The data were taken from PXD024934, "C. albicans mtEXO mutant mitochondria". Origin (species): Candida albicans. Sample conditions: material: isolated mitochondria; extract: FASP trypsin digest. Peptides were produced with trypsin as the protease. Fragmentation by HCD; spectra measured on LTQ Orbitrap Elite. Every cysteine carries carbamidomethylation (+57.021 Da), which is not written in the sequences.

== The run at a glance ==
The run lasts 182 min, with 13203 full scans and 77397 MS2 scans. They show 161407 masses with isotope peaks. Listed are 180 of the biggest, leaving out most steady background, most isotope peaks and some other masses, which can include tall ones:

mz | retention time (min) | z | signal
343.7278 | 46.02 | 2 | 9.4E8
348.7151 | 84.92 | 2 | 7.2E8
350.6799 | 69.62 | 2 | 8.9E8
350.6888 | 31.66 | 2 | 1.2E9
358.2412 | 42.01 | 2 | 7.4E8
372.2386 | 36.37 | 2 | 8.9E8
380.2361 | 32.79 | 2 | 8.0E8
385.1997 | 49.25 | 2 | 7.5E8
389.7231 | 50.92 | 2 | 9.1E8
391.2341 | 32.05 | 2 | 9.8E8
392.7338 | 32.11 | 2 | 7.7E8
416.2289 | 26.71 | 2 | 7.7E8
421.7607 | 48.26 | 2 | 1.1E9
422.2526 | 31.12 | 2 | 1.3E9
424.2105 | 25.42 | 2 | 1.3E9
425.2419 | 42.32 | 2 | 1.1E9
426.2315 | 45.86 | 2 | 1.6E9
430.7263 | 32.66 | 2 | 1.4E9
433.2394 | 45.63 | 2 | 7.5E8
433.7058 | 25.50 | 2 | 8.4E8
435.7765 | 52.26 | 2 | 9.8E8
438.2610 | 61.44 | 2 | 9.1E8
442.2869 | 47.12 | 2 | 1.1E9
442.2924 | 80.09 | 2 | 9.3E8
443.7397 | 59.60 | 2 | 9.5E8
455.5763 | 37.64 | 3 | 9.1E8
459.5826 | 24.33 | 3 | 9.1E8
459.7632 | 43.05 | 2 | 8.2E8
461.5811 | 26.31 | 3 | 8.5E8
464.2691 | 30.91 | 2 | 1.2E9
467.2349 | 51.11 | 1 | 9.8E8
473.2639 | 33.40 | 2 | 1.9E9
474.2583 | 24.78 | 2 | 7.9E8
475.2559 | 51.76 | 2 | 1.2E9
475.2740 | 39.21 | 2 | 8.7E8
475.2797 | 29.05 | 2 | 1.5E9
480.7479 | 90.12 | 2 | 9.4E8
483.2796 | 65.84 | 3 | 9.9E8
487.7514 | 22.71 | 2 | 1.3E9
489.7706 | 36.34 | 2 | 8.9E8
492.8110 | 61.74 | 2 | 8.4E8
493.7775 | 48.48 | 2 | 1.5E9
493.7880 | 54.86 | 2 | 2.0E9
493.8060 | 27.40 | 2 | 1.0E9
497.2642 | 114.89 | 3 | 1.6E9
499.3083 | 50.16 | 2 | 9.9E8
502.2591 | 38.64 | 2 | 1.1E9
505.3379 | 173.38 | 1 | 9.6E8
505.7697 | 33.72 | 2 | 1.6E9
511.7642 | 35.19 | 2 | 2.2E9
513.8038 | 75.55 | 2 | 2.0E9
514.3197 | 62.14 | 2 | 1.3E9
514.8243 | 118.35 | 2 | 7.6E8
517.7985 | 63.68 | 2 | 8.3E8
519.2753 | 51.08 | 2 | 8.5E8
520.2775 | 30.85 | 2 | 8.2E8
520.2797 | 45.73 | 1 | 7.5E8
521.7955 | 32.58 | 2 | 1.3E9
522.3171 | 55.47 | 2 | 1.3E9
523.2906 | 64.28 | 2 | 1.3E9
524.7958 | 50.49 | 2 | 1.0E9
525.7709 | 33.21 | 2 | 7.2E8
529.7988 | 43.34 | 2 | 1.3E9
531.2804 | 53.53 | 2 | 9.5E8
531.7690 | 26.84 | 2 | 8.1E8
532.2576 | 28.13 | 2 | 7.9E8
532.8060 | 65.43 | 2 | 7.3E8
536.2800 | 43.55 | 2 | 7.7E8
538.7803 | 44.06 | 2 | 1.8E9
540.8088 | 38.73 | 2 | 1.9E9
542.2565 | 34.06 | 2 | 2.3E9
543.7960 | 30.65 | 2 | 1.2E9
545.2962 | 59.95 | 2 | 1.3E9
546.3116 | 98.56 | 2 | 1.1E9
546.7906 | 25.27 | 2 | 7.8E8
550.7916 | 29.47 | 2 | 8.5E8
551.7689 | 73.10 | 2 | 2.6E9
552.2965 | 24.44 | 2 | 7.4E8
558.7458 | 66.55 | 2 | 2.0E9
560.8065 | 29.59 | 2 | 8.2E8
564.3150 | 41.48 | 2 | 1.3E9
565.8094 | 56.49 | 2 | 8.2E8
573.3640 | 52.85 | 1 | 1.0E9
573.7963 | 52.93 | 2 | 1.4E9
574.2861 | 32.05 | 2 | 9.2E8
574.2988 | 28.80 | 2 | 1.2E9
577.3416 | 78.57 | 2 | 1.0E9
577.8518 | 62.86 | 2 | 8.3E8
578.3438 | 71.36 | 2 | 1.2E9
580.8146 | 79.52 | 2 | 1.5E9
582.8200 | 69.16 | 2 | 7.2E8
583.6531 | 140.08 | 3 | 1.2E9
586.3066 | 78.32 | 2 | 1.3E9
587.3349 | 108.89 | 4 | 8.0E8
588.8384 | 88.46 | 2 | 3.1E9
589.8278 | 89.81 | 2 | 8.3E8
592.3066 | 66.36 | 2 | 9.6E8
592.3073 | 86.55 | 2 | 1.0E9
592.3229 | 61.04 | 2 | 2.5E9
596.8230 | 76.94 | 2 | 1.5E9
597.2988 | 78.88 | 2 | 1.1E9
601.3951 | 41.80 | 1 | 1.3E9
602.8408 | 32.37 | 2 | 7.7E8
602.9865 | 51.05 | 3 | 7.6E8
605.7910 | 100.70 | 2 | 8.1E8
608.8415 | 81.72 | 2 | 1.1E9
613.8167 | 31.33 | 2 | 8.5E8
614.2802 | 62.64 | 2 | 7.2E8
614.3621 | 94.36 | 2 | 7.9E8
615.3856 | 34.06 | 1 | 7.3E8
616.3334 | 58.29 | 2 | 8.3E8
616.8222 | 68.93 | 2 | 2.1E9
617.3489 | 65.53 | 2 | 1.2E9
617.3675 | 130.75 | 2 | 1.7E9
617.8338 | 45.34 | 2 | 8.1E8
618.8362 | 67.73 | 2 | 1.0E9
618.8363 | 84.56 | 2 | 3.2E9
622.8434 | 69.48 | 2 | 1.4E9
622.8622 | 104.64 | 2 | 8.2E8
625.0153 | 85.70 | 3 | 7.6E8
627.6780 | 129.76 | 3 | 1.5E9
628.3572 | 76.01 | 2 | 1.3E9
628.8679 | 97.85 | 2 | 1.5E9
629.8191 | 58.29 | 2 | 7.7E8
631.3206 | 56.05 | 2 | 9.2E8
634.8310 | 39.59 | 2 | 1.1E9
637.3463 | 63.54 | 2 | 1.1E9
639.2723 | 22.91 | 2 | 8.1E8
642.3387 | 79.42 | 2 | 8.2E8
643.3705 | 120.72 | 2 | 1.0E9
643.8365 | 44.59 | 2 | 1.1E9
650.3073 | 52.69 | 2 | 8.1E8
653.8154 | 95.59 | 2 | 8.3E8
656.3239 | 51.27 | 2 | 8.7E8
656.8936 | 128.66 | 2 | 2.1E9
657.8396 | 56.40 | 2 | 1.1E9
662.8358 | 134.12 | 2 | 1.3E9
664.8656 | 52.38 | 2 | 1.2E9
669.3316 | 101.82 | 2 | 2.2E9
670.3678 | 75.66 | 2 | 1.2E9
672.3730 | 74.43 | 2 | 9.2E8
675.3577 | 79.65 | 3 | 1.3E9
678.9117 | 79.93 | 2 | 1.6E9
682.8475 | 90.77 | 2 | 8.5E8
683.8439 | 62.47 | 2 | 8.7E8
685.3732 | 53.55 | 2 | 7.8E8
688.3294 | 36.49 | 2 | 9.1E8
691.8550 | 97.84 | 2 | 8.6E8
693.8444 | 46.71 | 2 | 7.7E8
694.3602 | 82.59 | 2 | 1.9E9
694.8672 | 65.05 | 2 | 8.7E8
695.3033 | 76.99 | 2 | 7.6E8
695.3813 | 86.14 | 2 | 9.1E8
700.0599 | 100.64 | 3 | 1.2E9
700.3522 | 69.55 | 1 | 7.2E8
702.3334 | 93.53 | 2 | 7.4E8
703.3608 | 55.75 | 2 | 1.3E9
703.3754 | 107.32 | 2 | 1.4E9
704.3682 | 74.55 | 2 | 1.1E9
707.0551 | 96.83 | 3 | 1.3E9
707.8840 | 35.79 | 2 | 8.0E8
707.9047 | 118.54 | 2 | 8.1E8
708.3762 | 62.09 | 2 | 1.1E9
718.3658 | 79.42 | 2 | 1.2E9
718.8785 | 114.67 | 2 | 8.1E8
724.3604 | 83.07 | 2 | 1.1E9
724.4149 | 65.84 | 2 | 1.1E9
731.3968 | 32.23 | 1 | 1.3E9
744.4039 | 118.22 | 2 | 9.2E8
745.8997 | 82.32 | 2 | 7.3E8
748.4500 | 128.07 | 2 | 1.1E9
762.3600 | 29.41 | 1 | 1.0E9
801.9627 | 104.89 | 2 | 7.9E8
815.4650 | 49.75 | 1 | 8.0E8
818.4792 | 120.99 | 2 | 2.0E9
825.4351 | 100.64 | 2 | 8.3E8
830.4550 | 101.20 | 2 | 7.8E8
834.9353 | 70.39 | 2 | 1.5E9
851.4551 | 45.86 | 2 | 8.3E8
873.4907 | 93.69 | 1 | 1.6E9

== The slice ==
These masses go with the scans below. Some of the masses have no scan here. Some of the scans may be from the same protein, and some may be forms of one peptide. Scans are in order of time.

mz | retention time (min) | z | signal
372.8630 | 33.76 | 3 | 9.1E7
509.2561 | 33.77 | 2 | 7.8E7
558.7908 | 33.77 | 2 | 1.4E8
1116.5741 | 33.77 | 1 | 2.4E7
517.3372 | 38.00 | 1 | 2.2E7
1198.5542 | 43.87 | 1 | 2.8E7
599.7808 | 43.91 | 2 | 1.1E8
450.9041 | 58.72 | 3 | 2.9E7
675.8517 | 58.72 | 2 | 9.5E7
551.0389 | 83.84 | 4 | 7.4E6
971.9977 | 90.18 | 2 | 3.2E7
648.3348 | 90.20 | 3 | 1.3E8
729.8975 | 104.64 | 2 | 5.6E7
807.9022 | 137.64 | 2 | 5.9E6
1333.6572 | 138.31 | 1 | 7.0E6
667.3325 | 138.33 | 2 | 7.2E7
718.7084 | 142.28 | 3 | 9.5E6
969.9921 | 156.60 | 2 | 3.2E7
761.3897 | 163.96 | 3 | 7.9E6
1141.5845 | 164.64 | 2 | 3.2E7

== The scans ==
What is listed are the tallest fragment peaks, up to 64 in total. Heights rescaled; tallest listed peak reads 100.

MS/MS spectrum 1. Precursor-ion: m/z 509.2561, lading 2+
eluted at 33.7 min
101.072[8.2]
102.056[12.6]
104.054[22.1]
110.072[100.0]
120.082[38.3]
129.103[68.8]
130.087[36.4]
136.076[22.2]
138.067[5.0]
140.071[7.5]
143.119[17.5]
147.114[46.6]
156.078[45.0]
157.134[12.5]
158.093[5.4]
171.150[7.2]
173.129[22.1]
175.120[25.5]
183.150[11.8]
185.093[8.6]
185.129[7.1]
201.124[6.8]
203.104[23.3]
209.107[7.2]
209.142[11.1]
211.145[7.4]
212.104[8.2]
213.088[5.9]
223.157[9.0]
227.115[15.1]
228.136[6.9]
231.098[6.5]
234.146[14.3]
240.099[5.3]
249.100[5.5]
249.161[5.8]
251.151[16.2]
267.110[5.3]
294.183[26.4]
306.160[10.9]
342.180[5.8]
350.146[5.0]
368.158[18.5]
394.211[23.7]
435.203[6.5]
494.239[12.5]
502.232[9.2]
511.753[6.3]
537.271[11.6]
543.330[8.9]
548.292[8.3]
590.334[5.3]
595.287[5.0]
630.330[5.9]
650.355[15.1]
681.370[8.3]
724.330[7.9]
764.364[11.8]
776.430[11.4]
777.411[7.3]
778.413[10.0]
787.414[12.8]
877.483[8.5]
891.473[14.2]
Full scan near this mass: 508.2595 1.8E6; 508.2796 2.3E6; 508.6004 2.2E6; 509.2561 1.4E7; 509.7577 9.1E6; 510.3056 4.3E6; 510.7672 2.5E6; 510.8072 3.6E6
Labelled peaks: y1 = 147.114 | y2 = 294.183 | y4 = 537.271 | y5 = 650.355 | y6 = 787.414 | y6^2 = 394.211 | b2 = 231.098 | b3 = 368.158 | b5 = 595.287 | b6 = 724.330 | y1-H2O = 129.103 | y1-NH3 = 130.087 | b2-H2O = 213.088 | b3-H2O = 350.146 | a2 = 203.104 | internal EHLN = 494.239 | imm E = 102.056 | imm H = 110.072 | imm F = 120.082
Rank 1: TEHLNEFK (99%)

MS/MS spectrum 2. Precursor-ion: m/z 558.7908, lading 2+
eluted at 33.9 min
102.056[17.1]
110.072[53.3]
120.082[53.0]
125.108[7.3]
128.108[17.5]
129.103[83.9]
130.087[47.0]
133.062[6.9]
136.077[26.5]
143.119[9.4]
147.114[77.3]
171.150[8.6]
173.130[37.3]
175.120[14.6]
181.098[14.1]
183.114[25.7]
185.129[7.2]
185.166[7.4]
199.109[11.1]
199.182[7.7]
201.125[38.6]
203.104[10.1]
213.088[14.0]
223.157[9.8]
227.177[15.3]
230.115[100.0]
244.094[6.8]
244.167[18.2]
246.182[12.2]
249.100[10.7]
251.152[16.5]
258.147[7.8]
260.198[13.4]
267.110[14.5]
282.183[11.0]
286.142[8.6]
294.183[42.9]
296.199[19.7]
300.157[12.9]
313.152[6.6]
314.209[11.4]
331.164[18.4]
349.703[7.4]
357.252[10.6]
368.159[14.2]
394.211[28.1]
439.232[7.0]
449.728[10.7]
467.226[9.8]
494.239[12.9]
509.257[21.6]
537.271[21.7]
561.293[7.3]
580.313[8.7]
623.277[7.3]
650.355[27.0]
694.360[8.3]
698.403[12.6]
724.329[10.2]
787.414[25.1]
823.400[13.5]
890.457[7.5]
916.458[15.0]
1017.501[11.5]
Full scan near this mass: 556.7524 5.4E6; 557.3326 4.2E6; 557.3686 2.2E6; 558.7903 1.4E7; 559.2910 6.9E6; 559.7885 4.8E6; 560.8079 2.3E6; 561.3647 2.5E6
Against scan 1, the neutral mass is about 99.07 Da heavier. The two peak together, so the shorter may have broken off the longer in the ion source. Recurring here: that scan's y1, y2, y4, y5, y6 and y6^2. Moved by the same mass: scan 1's b3 to 467.226 (b4 here), b5 to 694.360 (b6 here), b6 to 823.400 (b7 here).
Labelled peaks: y1 = 147.114 | y2 = 294.183 | y4 = 537.271 | y5 = 650.355 | y6 = 787.414 | y6^2 = 394.211 | y7 = 916.458 | y8 = 1017.501 | y8^2 = 509.257 | b2 = 201.125 | b4 = 467.226 | b5 = 580.313 | b6 = 694.360 | b7 = 823.400 | y1-H2O = 129.103 | y1-NH3 = 130.087 | y7-H2O^2 = 449.728 | b2-H2O = 183.114 | a2 = 173.130 | a4 = 439.232 | internal HL-CO = 223.157 | internal NE = 244.094 | internal EH-H2O = 249.100 | internal HL = 251.152 | internal EH = 267.110 | internal TEH = 368.159 | internal EHLN = 494.239 | imm E = 102.056 | imm H = 110.072 | imm F = 120.082
Rank 1: VTEHLNEFK (99%)

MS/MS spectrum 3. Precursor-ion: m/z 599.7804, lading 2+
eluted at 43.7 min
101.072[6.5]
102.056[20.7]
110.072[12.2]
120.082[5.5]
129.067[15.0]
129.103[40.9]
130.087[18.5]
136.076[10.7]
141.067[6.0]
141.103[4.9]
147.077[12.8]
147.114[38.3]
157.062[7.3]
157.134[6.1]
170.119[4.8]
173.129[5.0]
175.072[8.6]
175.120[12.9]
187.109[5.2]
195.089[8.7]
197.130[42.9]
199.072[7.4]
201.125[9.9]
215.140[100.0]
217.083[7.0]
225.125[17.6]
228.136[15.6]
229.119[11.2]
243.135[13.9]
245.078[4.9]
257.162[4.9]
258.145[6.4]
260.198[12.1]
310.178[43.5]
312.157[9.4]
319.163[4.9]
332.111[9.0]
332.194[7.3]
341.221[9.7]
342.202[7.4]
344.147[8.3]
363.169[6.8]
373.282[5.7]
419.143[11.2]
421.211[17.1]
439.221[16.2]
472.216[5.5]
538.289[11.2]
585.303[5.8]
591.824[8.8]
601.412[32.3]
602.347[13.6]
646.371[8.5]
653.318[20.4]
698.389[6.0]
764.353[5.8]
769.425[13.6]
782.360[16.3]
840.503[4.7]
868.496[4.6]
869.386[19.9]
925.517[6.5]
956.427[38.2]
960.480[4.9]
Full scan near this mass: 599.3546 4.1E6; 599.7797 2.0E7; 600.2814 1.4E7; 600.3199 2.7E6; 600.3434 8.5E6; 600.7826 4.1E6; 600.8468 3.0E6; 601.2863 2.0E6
Labelled peaks: y1 = 147.114 | y2 = 310.178 | y3 = 439.221 | y4 = 538.289 | y5 = 653.318 | y6 = 782.360 | y7 = 869.386 | y8 = 956.427 | b2 = 243.135 | y1-H2O = 129.103 | y1-NH3 = 130.087 | y3-H2O = 421.211 | y6-H2O = 764.353 | b2-H2O = 225.125 | b3-H2O = 312.157 | a1 = 102.056 | a2 = 215.140 | internal SS-CO = 147.077 | internal SS-H2O = 157.062 | internal LS-CO = 173.129 | internal SS = 175.072 | internal SE-H2O = 199.072 | internal LS = 201.125 | internal SE = 217.083 | internal VE = 229.119 | internal ED = 245.078 | internal SED = 332.111 | internal EDV = 344.147 | internal SSED = 419.143 | imm Y = 136.076
Rank 1: ELSSEDVEYK (99%)
Another precursor seems to contribute: RAEDLIAVGQK (2+, m/z 600.34): y3 = 332.194 | b4 = 472.216 | b5 = 585.303 | b6 = 698.389 | b7 = 769.425 | b8 = 868.496 | b9 = 925.517

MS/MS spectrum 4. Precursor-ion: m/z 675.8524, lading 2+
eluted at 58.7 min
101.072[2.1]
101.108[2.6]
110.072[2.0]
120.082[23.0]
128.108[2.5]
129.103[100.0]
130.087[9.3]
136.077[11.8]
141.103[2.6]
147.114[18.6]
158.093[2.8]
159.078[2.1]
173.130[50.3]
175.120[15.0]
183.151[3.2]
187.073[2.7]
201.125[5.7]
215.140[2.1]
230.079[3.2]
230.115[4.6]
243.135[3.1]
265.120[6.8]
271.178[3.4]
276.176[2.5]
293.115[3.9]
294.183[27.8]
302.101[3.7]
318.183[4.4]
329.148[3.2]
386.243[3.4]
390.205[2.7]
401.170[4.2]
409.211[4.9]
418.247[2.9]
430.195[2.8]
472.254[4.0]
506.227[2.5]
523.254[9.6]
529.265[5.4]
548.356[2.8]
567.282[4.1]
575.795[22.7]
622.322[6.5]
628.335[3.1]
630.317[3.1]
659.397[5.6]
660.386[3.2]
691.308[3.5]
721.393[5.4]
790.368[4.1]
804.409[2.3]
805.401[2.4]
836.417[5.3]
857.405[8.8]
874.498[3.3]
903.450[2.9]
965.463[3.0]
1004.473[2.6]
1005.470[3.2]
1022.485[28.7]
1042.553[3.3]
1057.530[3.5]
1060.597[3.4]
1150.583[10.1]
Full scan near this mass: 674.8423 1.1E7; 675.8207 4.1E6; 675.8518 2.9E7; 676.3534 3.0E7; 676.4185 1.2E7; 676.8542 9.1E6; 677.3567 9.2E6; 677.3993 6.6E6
Labelled peaks: y1 = 147.114 | y2 = 294.183 | y3 = 409.211 | y4 = 523.254 | y5 = 622.322 | y6 = 721.393 | y7 = 836.417 | y8 = 965.463 | y9 = 1022.485 | y10 = 1150.583 | y10^2 = 575.795 | b2 = 201.125 | b4 = 386.243 | b6 = 630.317 | b10 = 1057.530 | b10^2 = 529.265 | y1-H2O = 129.103 | y1-NH3 = 130.087 | y4-NH3 = 506.227 | y9-H2O = 1004.473 | y10-NH3^2 = 567.282 | a2 = 173.130 | internal GE-CO = 159.078 | internal GE = 187.073 | internal ND = 230.079 | internal GED = 302.101 | internal VND = 329.148 | internal GEDV = 401.170 | internal KGED = 430.195 | imm K = 101.108 | imm F = 120.082 | y9-H2O iso1 = 1005.470
Rank 1: SIKGEDVVNDFK (99%)

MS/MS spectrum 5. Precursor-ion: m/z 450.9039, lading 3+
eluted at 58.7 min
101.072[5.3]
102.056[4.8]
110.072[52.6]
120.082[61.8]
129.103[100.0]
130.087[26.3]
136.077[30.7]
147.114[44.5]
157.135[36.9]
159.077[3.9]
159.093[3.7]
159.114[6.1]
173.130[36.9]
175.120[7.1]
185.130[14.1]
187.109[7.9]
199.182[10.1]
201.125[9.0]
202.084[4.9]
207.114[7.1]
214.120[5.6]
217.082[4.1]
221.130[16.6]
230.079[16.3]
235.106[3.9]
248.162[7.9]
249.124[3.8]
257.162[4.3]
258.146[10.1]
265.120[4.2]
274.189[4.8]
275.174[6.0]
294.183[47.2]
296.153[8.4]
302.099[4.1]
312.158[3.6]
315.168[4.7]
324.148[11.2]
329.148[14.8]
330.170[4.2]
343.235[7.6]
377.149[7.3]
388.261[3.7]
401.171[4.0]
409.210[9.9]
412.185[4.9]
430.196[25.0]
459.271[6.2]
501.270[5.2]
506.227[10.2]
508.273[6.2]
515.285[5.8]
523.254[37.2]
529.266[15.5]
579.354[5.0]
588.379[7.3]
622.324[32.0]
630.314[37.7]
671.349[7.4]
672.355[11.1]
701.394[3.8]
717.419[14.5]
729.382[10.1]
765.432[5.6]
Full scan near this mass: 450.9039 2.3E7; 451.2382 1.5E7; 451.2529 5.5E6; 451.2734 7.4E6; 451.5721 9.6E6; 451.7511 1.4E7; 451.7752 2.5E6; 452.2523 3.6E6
Same neutral mass as scan 4, in a different charge state and at about the same time. The peaks in common include scan 4's b2, b6, b10^2, y1, y2, y3, y4 and y5.
Labelled peaks: y1 = 147.114 | y2 = 294.183 | y3 = 409.210 | y4 = 523.254 | y5 = 622.324 | b2 = 201.125 | b5 = 515.285 | b5^2 = 258.146 | b6 = 630.314 | b7 = 729.382 | b10^2 = 529.266 | y1-H2O = 129.103 | y1-NH3 = 130.087 | y4-NH3 = 506.227 | a2 = 173.130 | internal ND-CO = 202.084 | internal VN = 214.120 | internal ND = 230.079 | internal GED = 302.099 | internal KGE = 315.168 | internal VND = 329.148 | internal NDF = 377.149 | internal GEDV = 401.171 | internal KGED = 430.196 | imm E = 102.056 | imm F = 120.082
Rank 1: SIKGEDVVNDFK (99%)

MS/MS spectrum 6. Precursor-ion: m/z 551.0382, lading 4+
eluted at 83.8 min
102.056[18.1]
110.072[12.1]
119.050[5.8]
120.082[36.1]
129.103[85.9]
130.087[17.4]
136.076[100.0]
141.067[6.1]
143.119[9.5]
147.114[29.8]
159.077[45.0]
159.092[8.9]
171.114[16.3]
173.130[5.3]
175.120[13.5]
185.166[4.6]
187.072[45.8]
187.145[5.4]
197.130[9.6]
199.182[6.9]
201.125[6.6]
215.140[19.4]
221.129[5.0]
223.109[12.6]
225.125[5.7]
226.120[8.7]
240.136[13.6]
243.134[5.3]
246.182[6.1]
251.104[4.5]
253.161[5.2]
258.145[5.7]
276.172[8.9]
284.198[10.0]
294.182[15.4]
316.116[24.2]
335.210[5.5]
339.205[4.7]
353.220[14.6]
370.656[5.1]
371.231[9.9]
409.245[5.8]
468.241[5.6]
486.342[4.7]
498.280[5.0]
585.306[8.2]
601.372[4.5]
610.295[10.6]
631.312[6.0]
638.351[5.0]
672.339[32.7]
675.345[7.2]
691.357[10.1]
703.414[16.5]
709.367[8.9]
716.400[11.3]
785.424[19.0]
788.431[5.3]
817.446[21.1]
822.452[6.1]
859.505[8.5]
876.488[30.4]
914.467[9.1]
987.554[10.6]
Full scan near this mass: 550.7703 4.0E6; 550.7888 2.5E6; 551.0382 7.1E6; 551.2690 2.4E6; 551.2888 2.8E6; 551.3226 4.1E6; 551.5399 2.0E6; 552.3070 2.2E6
Labelled peaks: y1 = 147.114 | y2 = 246.182 | y3 = 409.245 | y7 = 876.488 | y11^2 = 691.357 | b2 = 258.145 | b3 = 371.231 | y1-H2O = 129.103 | y1-NH3 = 130.087 | y8-NH3 = 987.554 | b2-H2O = 240.136 | b3-H2O = 353.220 | b6-H2O = 638.351 | a1 = 102.056 | internal PQI = 339.205 | internal PQIEY = 631.312 | imm F = 120.082 | imm Y = 136.076
Rank 1: EKIPTSYDDFKPQIEYVK selected as M+1 (90%)

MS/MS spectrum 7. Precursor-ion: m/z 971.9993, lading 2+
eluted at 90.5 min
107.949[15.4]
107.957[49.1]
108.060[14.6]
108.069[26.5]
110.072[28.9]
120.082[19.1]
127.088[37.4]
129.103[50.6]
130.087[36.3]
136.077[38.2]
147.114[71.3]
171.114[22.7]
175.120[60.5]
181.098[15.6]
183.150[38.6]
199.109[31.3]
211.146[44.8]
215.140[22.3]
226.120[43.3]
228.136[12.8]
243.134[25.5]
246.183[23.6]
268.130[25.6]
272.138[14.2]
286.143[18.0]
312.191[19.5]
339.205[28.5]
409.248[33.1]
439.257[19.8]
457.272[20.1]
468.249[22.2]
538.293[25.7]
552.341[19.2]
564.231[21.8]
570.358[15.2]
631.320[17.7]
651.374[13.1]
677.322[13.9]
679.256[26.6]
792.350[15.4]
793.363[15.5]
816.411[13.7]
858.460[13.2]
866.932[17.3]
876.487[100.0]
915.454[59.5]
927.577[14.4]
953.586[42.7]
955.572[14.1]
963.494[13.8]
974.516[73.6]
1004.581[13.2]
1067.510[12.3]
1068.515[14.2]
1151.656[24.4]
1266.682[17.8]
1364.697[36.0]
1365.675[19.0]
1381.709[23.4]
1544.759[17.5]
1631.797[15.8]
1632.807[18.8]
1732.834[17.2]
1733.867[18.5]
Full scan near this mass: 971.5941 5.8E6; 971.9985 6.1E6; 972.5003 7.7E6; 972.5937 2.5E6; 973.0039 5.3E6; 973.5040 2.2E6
Labelled peaks: y1 = 147.114 | y2 = 246.183 | y3 = 409.248 | y4 = 538.293 | y5 = 651.374 | y7 = 876.487 | y8 = 1004.581 | y9 = 1151.656 | y10 = 1266.682 | y11 = 1381.709 | y12 = 1544.759 | y13 = 1631.797 | y13^2 = 816.411 | y14 = 1732.834 | y14^2 = 866.932 | y15^2 = 915.454 | b2 = 211.146 | b3 = 312.191 | b6 = 677.322 | b7 = 792.350 | b9 = 1067.510 | y1-H2O = 129.103 | y1-NH3 = 130.087 | y11-NH3 = 1364.697 | a2 = 183.150 | precursor-NH3^2 = 963.494 | internal PT-CO = 171.114 | internal PT-H2O = 181.098 | internal PT = 199.109 | internal IE-CO = 215.140 | internal PQ = 226.120 | internal IE = 243.134 | internal PTS-H2O = 268.130 | internal PTS = 286.143 | internal PQI = 339.205 | internal PQIE = 468.249 | internal PTSYD = 564.231 | imm F = 120.082 | imm Y = 136.077 | b9 iso1 = 1068.515 | y13 iso1 = 1632.807
Rank 1: IPTSYDDFKPQIEYVK (99%)

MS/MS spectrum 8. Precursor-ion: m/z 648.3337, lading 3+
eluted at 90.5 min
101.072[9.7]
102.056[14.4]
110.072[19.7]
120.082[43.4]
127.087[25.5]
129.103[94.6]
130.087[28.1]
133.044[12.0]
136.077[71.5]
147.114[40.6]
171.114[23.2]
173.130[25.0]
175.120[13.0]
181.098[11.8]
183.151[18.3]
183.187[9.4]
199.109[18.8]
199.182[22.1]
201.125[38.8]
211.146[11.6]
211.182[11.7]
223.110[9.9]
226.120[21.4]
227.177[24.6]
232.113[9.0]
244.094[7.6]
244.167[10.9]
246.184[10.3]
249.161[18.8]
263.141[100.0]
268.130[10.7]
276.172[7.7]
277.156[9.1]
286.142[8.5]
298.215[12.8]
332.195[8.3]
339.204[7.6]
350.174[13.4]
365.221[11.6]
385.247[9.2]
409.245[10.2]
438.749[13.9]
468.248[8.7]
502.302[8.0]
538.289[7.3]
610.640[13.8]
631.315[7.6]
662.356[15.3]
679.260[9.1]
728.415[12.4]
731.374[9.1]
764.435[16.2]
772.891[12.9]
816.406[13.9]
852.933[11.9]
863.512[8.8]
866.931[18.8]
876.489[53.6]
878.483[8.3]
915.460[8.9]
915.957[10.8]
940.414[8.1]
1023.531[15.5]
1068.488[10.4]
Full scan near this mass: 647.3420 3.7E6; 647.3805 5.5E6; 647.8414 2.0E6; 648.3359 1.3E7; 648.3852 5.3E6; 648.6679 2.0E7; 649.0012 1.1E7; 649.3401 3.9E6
The same neutral mass as scan 7, in a different charge state and at about the same time. The peaks in common include that scan's y1, y2, y3, y4, y7, y13^2, y14^2 and y15^2.
Labelled peaks: y1 = 147.114 | y2 = 246.184 | y3 = 409.245 | y4 = 538.289 | y7 = 876.489 | y7^2 = 438.749 | y12^2 = 772.891 | y13^2 = 816.406 | y14^2 = 866.931 | y15^2 = 915.460 | y15^3 = 610.640 | b2 = 211.146 | y1-H2O = 129.103 | y1-NH3 = 130.087 | a2 = 183.151 | internal PTS-H2O = 268.130 | internal PTS = 286.142 | internal PQI = 339.204 | internal PQIE = 468.248 | internal PQIEY = 631.315 | internal PTSYDD = 679.260 | imm Q = 101.072 | imm E = 102.056 | imm F = 120.082 | imm Y = 136.077 | y15^2 iso1 = 915.957
Rank 1: IPTSYDDFKPQIEYVK (99%)

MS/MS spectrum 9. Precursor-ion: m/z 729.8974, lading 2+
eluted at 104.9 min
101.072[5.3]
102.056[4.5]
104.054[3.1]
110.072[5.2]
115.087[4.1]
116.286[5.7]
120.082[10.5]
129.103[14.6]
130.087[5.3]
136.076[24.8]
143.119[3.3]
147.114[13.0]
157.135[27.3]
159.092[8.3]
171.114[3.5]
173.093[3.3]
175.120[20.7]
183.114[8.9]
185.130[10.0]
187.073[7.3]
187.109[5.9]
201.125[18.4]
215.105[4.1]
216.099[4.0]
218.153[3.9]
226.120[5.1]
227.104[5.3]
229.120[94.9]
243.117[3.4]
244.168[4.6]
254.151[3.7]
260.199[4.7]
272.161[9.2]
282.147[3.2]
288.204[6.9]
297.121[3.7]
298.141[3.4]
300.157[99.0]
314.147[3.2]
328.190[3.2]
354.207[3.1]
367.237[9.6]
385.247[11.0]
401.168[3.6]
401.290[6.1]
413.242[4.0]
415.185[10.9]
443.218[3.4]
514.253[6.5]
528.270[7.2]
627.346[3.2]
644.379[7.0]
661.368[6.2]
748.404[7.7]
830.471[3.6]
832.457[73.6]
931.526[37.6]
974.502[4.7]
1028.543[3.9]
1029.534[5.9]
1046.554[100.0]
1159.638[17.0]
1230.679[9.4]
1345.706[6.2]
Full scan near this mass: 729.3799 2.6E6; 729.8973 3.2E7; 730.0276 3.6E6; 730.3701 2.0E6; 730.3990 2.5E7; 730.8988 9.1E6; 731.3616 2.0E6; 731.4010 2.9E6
Labelled peaks: y1 = 175.120 | y2 = 288.204 | y3 = 401.290 | y5 = 644.379 | y7 = 832.457 | y8 = 931.526 | y9 = 1046.554 | y10 = 1159.638 | y11 = 1230.679 | y12 = 1345.706 | b2 = 229.120 | b3 = 300.157 | b4 = 413.242 | b5 = 528.270 | y9-H2O = 1028.543 | y9-NH3 = 1029.534 | b3-H2O = 282.147 | a2 = 201.125 | a3 = 272.161 | a4 = 385.247 | internal AI-CO = 157.135 | internal AI = 185.130 | internal DA = 187.073 | internal DV-CO = 187.109 | internal DV = 215.105 | internal IDV = 328.190 | internal DAID = 415.185 | imm E = 102.056
Rank 1: LDAIDVTSNEILR (99%)

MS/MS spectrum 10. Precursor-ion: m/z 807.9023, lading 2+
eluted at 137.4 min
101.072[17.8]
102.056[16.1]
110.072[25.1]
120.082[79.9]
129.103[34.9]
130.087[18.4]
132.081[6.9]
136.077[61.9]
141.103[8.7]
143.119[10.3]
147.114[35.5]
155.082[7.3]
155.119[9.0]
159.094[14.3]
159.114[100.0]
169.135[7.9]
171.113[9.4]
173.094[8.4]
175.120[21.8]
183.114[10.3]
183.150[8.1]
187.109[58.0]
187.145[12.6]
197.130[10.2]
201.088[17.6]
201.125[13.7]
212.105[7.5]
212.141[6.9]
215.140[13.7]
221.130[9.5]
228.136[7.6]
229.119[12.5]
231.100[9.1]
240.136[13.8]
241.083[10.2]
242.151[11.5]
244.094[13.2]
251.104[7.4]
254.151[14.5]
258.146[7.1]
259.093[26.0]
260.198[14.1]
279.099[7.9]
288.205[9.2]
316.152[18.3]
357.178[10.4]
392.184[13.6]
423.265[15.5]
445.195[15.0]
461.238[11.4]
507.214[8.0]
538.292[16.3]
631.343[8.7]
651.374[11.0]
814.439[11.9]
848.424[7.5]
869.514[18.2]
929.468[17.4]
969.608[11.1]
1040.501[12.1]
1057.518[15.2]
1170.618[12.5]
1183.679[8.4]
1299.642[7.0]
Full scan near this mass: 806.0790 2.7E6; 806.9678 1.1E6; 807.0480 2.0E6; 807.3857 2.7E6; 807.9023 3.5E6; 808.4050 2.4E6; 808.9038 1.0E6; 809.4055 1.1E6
Labelled peaks: y1 = 147.114 | y2 = 260.198 | y3 = 423.265 | y4 = 538.292 | y5 = 651.374 | y6 = 814.439 | y7 = 929.468 | y8 = 1057.518 | y9 = 1170.618 | b2 = 187.109 | b3 = 316.152 | b4 = 445.195 | y1-H2O = 129.103 | y1-NH3 = 130.087 | y8-NH3 = 1040.501 | a2 = 159.114 | internal VE-CO = 201.125 | internal VE = 229.119 | internal EE-CO = 231.100 | internal EE-H2O = 241.083 | internal LQ = 242.151 | internal QD = 244.094 | internal DY-CO = 251.104 | internal EE = 259.093 | internal DY = 279.099 | internal LQD = 357.178 | internal DYL = 392.184 | internal DYLD = 507.214 | imm Q = 101.072 | imm E = 102.056 | imm Y = 136.077
Rank 1: SVEELQDYLDYLK (99%)

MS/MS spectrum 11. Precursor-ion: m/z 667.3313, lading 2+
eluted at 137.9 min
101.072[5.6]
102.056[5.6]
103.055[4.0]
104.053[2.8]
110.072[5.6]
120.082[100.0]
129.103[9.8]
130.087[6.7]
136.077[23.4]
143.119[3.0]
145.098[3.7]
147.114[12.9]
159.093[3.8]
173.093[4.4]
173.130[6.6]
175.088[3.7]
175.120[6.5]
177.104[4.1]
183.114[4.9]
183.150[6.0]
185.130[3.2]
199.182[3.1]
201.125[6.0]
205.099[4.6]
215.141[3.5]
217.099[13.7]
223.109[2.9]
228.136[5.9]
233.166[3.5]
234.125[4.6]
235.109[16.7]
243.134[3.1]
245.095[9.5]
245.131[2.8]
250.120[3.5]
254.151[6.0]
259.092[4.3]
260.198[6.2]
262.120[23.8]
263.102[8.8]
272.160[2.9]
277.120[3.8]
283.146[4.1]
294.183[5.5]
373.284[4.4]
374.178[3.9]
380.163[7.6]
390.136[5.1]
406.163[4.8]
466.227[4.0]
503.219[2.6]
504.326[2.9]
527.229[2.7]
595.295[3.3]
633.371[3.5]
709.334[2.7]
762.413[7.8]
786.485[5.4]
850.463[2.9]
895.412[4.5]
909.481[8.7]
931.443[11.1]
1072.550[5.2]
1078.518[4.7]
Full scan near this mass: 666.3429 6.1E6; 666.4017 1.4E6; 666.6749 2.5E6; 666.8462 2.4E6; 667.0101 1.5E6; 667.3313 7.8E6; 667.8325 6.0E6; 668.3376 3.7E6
Labelled peaks: y1 = 147.114 | y2 = 260.198 | y3 = 373.284 | y4 = 504.326 | y5 = 633.371 | y6 = 762.413 | y7 = 909.481 | y8 = 1072.550 | b2 = 262.120 | y1-H2O = 129.103 | y1-NH3 = 130.087 | b2-NH3 = 245.095 | a2 = 234.125 | internal ML = 245.131 | internal EE = 259.092 | internal FE = 277.120 | internal EML = 374.178 | internal EEM = 390.136 | internal FEE = 406.163 | internal EEML = 503.219 | imm E = 102.056 | imm M = 104.053 | imm F = 120.082 | imm Y = 136.077
Rank 1: FNYFEEMLLK (99%)

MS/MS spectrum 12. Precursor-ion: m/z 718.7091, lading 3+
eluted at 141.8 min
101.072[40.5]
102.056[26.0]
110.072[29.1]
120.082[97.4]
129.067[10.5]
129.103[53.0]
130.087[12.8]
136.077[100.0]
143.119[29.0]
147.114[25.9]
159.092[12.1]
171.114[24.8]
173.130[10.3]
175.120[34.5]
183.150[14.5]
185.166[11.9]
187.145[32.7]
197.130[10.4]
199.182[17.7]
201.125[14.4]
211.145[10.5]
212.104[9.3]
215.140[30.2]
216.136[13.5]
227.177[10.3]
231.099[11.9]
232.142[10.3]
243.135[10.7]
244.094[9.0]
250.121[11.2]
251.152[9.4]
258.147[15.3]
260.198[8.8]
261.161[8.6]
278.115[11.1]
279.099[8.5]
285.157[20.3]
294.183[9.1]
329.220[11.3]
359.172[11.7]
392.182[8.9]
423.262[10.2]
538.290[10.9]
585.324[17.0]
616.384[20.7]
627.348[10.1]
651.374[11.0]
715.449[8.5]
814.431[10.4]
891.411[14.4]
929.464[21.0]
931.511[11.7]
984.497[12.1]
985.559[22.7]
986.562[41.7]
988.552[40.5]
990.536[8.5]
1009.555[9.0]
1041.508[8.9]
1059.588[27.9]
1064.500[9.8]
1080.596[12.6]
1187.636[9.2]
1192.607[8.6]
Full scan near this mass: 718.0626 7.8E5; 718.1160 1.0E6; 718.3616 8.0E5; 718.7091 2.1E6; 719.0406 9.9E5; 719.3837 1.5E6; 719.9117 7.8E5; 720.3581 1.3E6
Compared with scan 10, the neutral mass is about 539.32 Da heavier. Shared peaks include scan 10's y1, y2, y3, y4, y5, y6 and y7. Shifted by that mass: scan 10's b4 to 984.497 (b9 here).
Labelled peaks: y1 = 147.114 | y2 = 260.198 | y3 = 423.262 | y4 = 538.290 | y5 = 651.374 | y6 = 814.431 | y7 = 929.464 | b2 = 216.136 | b3 = 329.220 | b6 = 627.348 | b9 = 984.497 | y1-H2O = 129.103 | y1-NH3 = 130.087 | internal DYL = 392.182 | imm Q = 101.072 | imm E = 102.056 | imm Y = 136.077
Rank 1: SKIPNSVEELQDYLDYLK (99%)

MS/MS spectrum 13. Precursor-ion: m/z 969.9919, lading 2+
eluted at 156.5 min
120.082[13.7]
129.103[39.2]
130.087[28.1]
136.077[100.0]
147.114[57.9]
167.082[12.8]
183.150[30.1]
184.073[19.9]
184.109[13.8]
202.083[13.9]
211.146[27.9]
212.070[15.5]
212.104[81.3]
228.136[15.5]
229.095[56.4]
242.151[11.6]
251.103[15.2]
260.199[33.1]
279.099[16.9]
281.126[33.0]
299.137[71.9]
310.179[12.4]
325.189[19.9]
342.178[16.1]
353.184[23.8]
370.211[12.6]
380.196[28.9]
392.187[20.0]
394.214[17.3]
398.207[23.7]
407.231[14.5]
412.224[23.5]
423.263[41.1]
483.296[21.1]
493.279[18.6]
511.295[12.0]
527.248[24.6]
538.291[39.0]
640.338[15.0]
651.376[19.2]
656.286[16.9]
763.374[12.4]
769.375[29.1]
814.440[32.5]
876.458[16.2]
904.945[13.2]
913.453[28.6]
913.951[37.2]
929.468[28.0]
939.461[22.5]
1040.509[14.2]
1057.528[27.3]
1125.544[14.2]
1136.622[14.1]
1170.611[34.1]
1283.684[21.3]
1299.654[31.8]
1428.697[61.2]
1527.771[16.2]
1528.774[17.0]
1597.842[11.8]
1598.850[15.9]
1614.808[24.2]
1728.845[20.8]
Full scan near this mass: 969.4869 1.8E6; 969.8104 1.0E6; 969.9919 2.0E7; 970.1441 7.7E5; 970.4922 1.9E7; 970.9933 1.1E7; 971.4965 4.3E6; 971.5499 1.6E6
Against scan 12, this peptide measures about 215.14 Da lighter. Recurring here: that scan's y1, y2, y3, y4, y5, y6 and y7. Shifted by that mass: scan 12's b9 to 769.375 (b7 here).
Labelled peaks: y1 = 147.114 | y2 = 260.199 | y3 = 423.263 | y4 = 538.291 | y5 = 651.376 | y6 = 814.440 | y7 = 929.468 | y8 = 1057.528 | y9 = 1170.611 | y10 = 1299.654 | y11 = 1428.697 | y12 = 1527.771 | y13 = 1614.808 | y14 = 1728.845 | y15^2 = 913.453 | b2 = 211.146 | b3 = 325.189 | b4 = 412.224 | b5 = 511.295 | b6 = 640.338 | b7 = 769.375 | b10 = 1125.544 | y1-H2O = 129.103 | y1-NH3 = 130.087 | y8-NH3 = 1040.509 | y15-NH3^2 = 904.945 | b4-H2O = 394.214 | b5-H2O = 493.279 | a2 = 183.150 | a5 = 483.296 | internal NS-H2O = 184.073 | internal PN-CO = 184.109 | internal NS = 202.083 | internal PN = 212.104 | internal LQ = 242.151 | internal DY-CO = 251.103 | internal DY = 279.099 | internal PNS-H2O = 281.126 | internal PNS = 299.137 | internal DYL = 392.187 | internal PNSV = 398.207 | internal PNSVE = 527.248 | imm Y = 136.077 | y15^2 iso1 = 913.951 | y12 iso1 = 1528.774
Rank 1: IPNSVEELQDYLDYLK (99%)
Another precursor seems to contribute: NNLGSGIFFILQNNPYK (2+, m/z 970.01): b2 = 229.095 | y2 = 310.179 | b3 = 342.178 | y3 = 407.231 | y6 = 763.374 | y7 = 876.458 | y9 = 1136.622 | y10 = 1283.684 | y14 = 1597.842

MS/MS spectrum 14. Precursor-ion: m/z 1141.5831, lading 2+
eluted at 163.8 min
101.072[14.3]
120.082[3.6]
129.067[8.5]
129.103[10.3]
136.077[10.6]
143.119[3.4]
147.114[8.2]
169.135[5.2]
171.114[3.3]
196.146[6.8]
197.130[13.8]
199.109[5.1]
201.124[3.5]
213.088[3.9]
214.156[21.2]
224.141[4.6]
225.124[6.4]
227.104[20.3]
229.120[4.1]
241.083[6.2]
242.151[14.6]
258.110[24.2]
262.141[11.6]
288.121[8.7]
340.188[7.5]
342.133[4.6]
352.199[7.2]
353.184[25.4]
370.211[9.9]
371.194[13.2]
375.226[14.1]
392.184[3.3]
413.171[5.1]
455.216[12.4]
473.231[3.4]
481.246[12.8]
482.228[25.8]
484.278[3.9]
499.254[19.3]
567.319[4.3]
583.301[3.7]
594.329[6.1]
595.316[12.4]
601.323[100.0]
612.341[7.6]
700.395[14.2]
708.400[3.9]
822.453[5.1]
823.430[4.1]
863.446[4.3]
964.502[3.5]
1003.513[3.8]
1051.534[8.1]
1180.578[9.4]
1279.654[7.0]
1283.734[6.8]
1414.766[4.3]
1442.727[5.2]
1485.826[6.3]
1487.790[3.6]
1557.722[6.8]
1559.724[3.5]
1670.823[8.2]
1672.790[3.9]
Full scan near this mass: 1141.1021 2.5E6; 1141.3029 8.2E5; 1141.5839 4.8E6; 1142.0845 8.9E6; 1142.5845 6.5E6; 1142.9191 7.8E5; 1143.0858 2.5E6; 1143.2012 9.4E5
Labelled peaks: y1 = 147.114 | y2 = 262.141 | y3 = 375.226 | y5 = 601.323 | y6 = 700.395 | y7 = 863.446 | y8 = 964.502 | y9 = 1051.534 | y10 = 1180.578 | y11 = 1279.654 | y12 = 1442.727 | y13 = 1557.722 | y14 = 1670.823 | b2 = 242.151 | b3 = 370.211 | b4 = 499.254 | b5 = 612.341 | b8 = 1003.513 | y1-H2O = 129.103 | b2-H2O = 224.141 | b2-NH3 = 225.124 | b3-H2O = 352.199 | b3-NH3 = 353.184 | b4-H2O = 481.246 | b4-NH3 = 482.228 | b5-H2O = 594.329 | b5-NH3 = 595.316 | b6-NH3 = 708.400 | b7-NH3 = 823.430 | a1 = 101.072 | a2 = 214.156 | internal VP-CO = 169.135 | internal VP = 197.130 | internal PE-CO = 199.109 | internal LD-CO = 201.124 | internal PE = 227.104 | internal LD = 229.120 | internal QE = 258.110 | internal PEI = 340.188 | internal IQE = 371.194 | internal LDY = 392.184 | internal PEID = 455.216 | internal IQEI = 484.278 | imm Y = 136.077
Rank 1: QIQEILDYVESTYVPEIDK (99%)

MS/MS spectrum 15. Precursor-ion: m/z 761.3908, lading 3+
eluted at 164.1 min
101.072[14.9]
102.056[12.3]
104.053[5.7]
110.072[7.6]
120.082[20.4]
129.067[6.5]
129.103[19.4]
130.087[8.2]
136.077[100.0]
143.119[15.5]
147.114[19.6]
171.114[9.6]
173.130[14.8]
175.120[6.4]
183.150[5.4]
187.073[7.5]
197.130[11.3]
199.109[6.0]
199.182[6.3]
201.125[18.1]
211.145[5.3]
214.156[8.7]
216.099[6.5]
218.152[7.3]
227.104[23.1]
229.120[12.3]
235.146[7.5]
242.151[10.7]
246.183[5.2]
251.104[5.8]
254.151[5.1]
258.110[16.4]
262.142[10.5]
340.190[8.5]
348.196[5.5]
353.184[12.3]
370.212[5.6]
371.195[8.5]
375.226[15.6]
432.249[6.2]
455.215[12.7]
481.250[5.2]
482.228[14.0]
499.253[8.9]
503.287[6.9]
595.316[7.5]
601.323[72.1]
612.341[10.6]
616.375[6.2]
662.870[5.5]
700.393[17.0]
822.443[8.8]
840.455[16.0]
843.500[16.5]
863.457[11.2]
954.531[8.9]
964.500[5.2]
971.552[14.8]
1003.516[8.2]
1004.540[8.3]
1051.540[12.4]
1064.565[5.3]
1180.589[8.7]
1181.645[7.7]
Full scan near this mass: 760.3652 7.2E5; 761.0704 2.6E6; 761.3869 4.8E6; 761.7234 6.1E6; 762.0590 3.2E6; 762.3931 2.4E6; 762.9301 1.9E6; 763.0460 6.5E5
Same neutral mass as scan 14, in a different charge state and at about the same time. Recurring here: scan 14's y2, y3, y5, y6, y7, y8, y9 and y10.
Labelled peaks: y1 = 147.114 | y2 = 262.142 | y3 = 375.226 | y5 = 601.323 | y6 = 700.393 | y7 = 863.457 | y8 = 964.500 | y9 = 1051.540 | y10 = 1180.589 | b2 = 242.151 | b3 = 370.212 | b4 = 499.253 | b5 = 612.341 | b7 = 840.455 | b8 = 1003.516 | y1-H2O = 129.103 | y1-NH3 = 130.087 | b3-NH3 = 353.184 | b4-H2O = 481.250 | b4-NH3 = 482.228 | b5-NH3 = 595.316 | b7-H2O = 822.443 | a1 = 101.072 | a2 = 214.156 | internal VP = 197.130 | internal PE-CO = 199.109 | internal LD-CO = 201.125 | internal PE = 227.104 | internal LD = 229.120 | internal QE = 258.110 | internal PEI = 340.190 | internal IQE = 371.195 | internal PEID = 455.215 | imm E = 102.056 | imm Y = 136.077
Rank 1: QIQEILDYVESTYVPEIDK (99%)

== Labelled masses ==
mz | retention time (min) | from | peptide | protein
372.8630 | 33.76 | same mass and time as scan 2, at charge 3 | VTEHLNEFK | SNL1
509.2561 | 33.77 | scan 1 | TEHLNEFK | SNL1
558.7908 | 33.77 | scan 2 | VTEHLNEFK | SNL1
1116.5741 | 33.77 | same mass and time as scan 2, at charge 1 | VTEHLNEFK | SNL1
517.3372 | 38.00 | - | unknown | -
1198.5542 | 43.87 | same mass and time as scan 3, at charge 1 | ELSSEDVEYK | SNL1
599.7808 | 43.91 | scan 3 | ELSSEDVEYK | SNL1
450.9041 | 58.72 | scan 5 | SIKGEDVVNDFK | SNL1
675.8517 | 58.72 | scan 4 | SIKGEDVVNDFK | SNL1
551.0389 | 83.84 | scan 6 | EKIPTSYDDFKPQIEYVK selected as M+1 | SNL1
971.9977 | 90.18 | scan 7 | IPTSYDDFKPQIEYVK | SNL1
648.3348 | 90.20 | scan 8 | IPTSYDDFKPQIEYVK | SNL1
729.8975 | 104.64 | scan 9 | LDAIDVTSNEILR | SNL1
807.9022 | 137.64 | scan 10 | SVEELQDYLDYLK | SNL1
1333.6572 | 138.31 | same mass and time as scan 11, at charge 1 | FNYFEEMLLK | SNL1
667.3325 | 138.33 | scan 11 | FNYFEEMLLK | SNL1
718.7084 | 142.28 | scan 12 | SKIPNSVEELQDYLDYLK | SNL1
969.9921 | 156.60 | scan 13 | IPNSVEELQDYLDYLK | SNL1
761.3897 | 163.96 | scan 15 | QIQEILDYVESTYVPEIDK | SNL1
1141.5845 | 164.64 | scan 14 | QIQEILDYVESTYVPEIDK | SNL1

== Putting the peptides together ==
- Scans 1, 2, 3, 4, 5, 6, 7, 8, 9, 10, 11, 12, 13, 14 and 15: 12 peptides of Snl1p (SNL1, Q59NB3). These scans cover residues 4-60, 112-130, 137-156 and 161-173 of its 199 residues.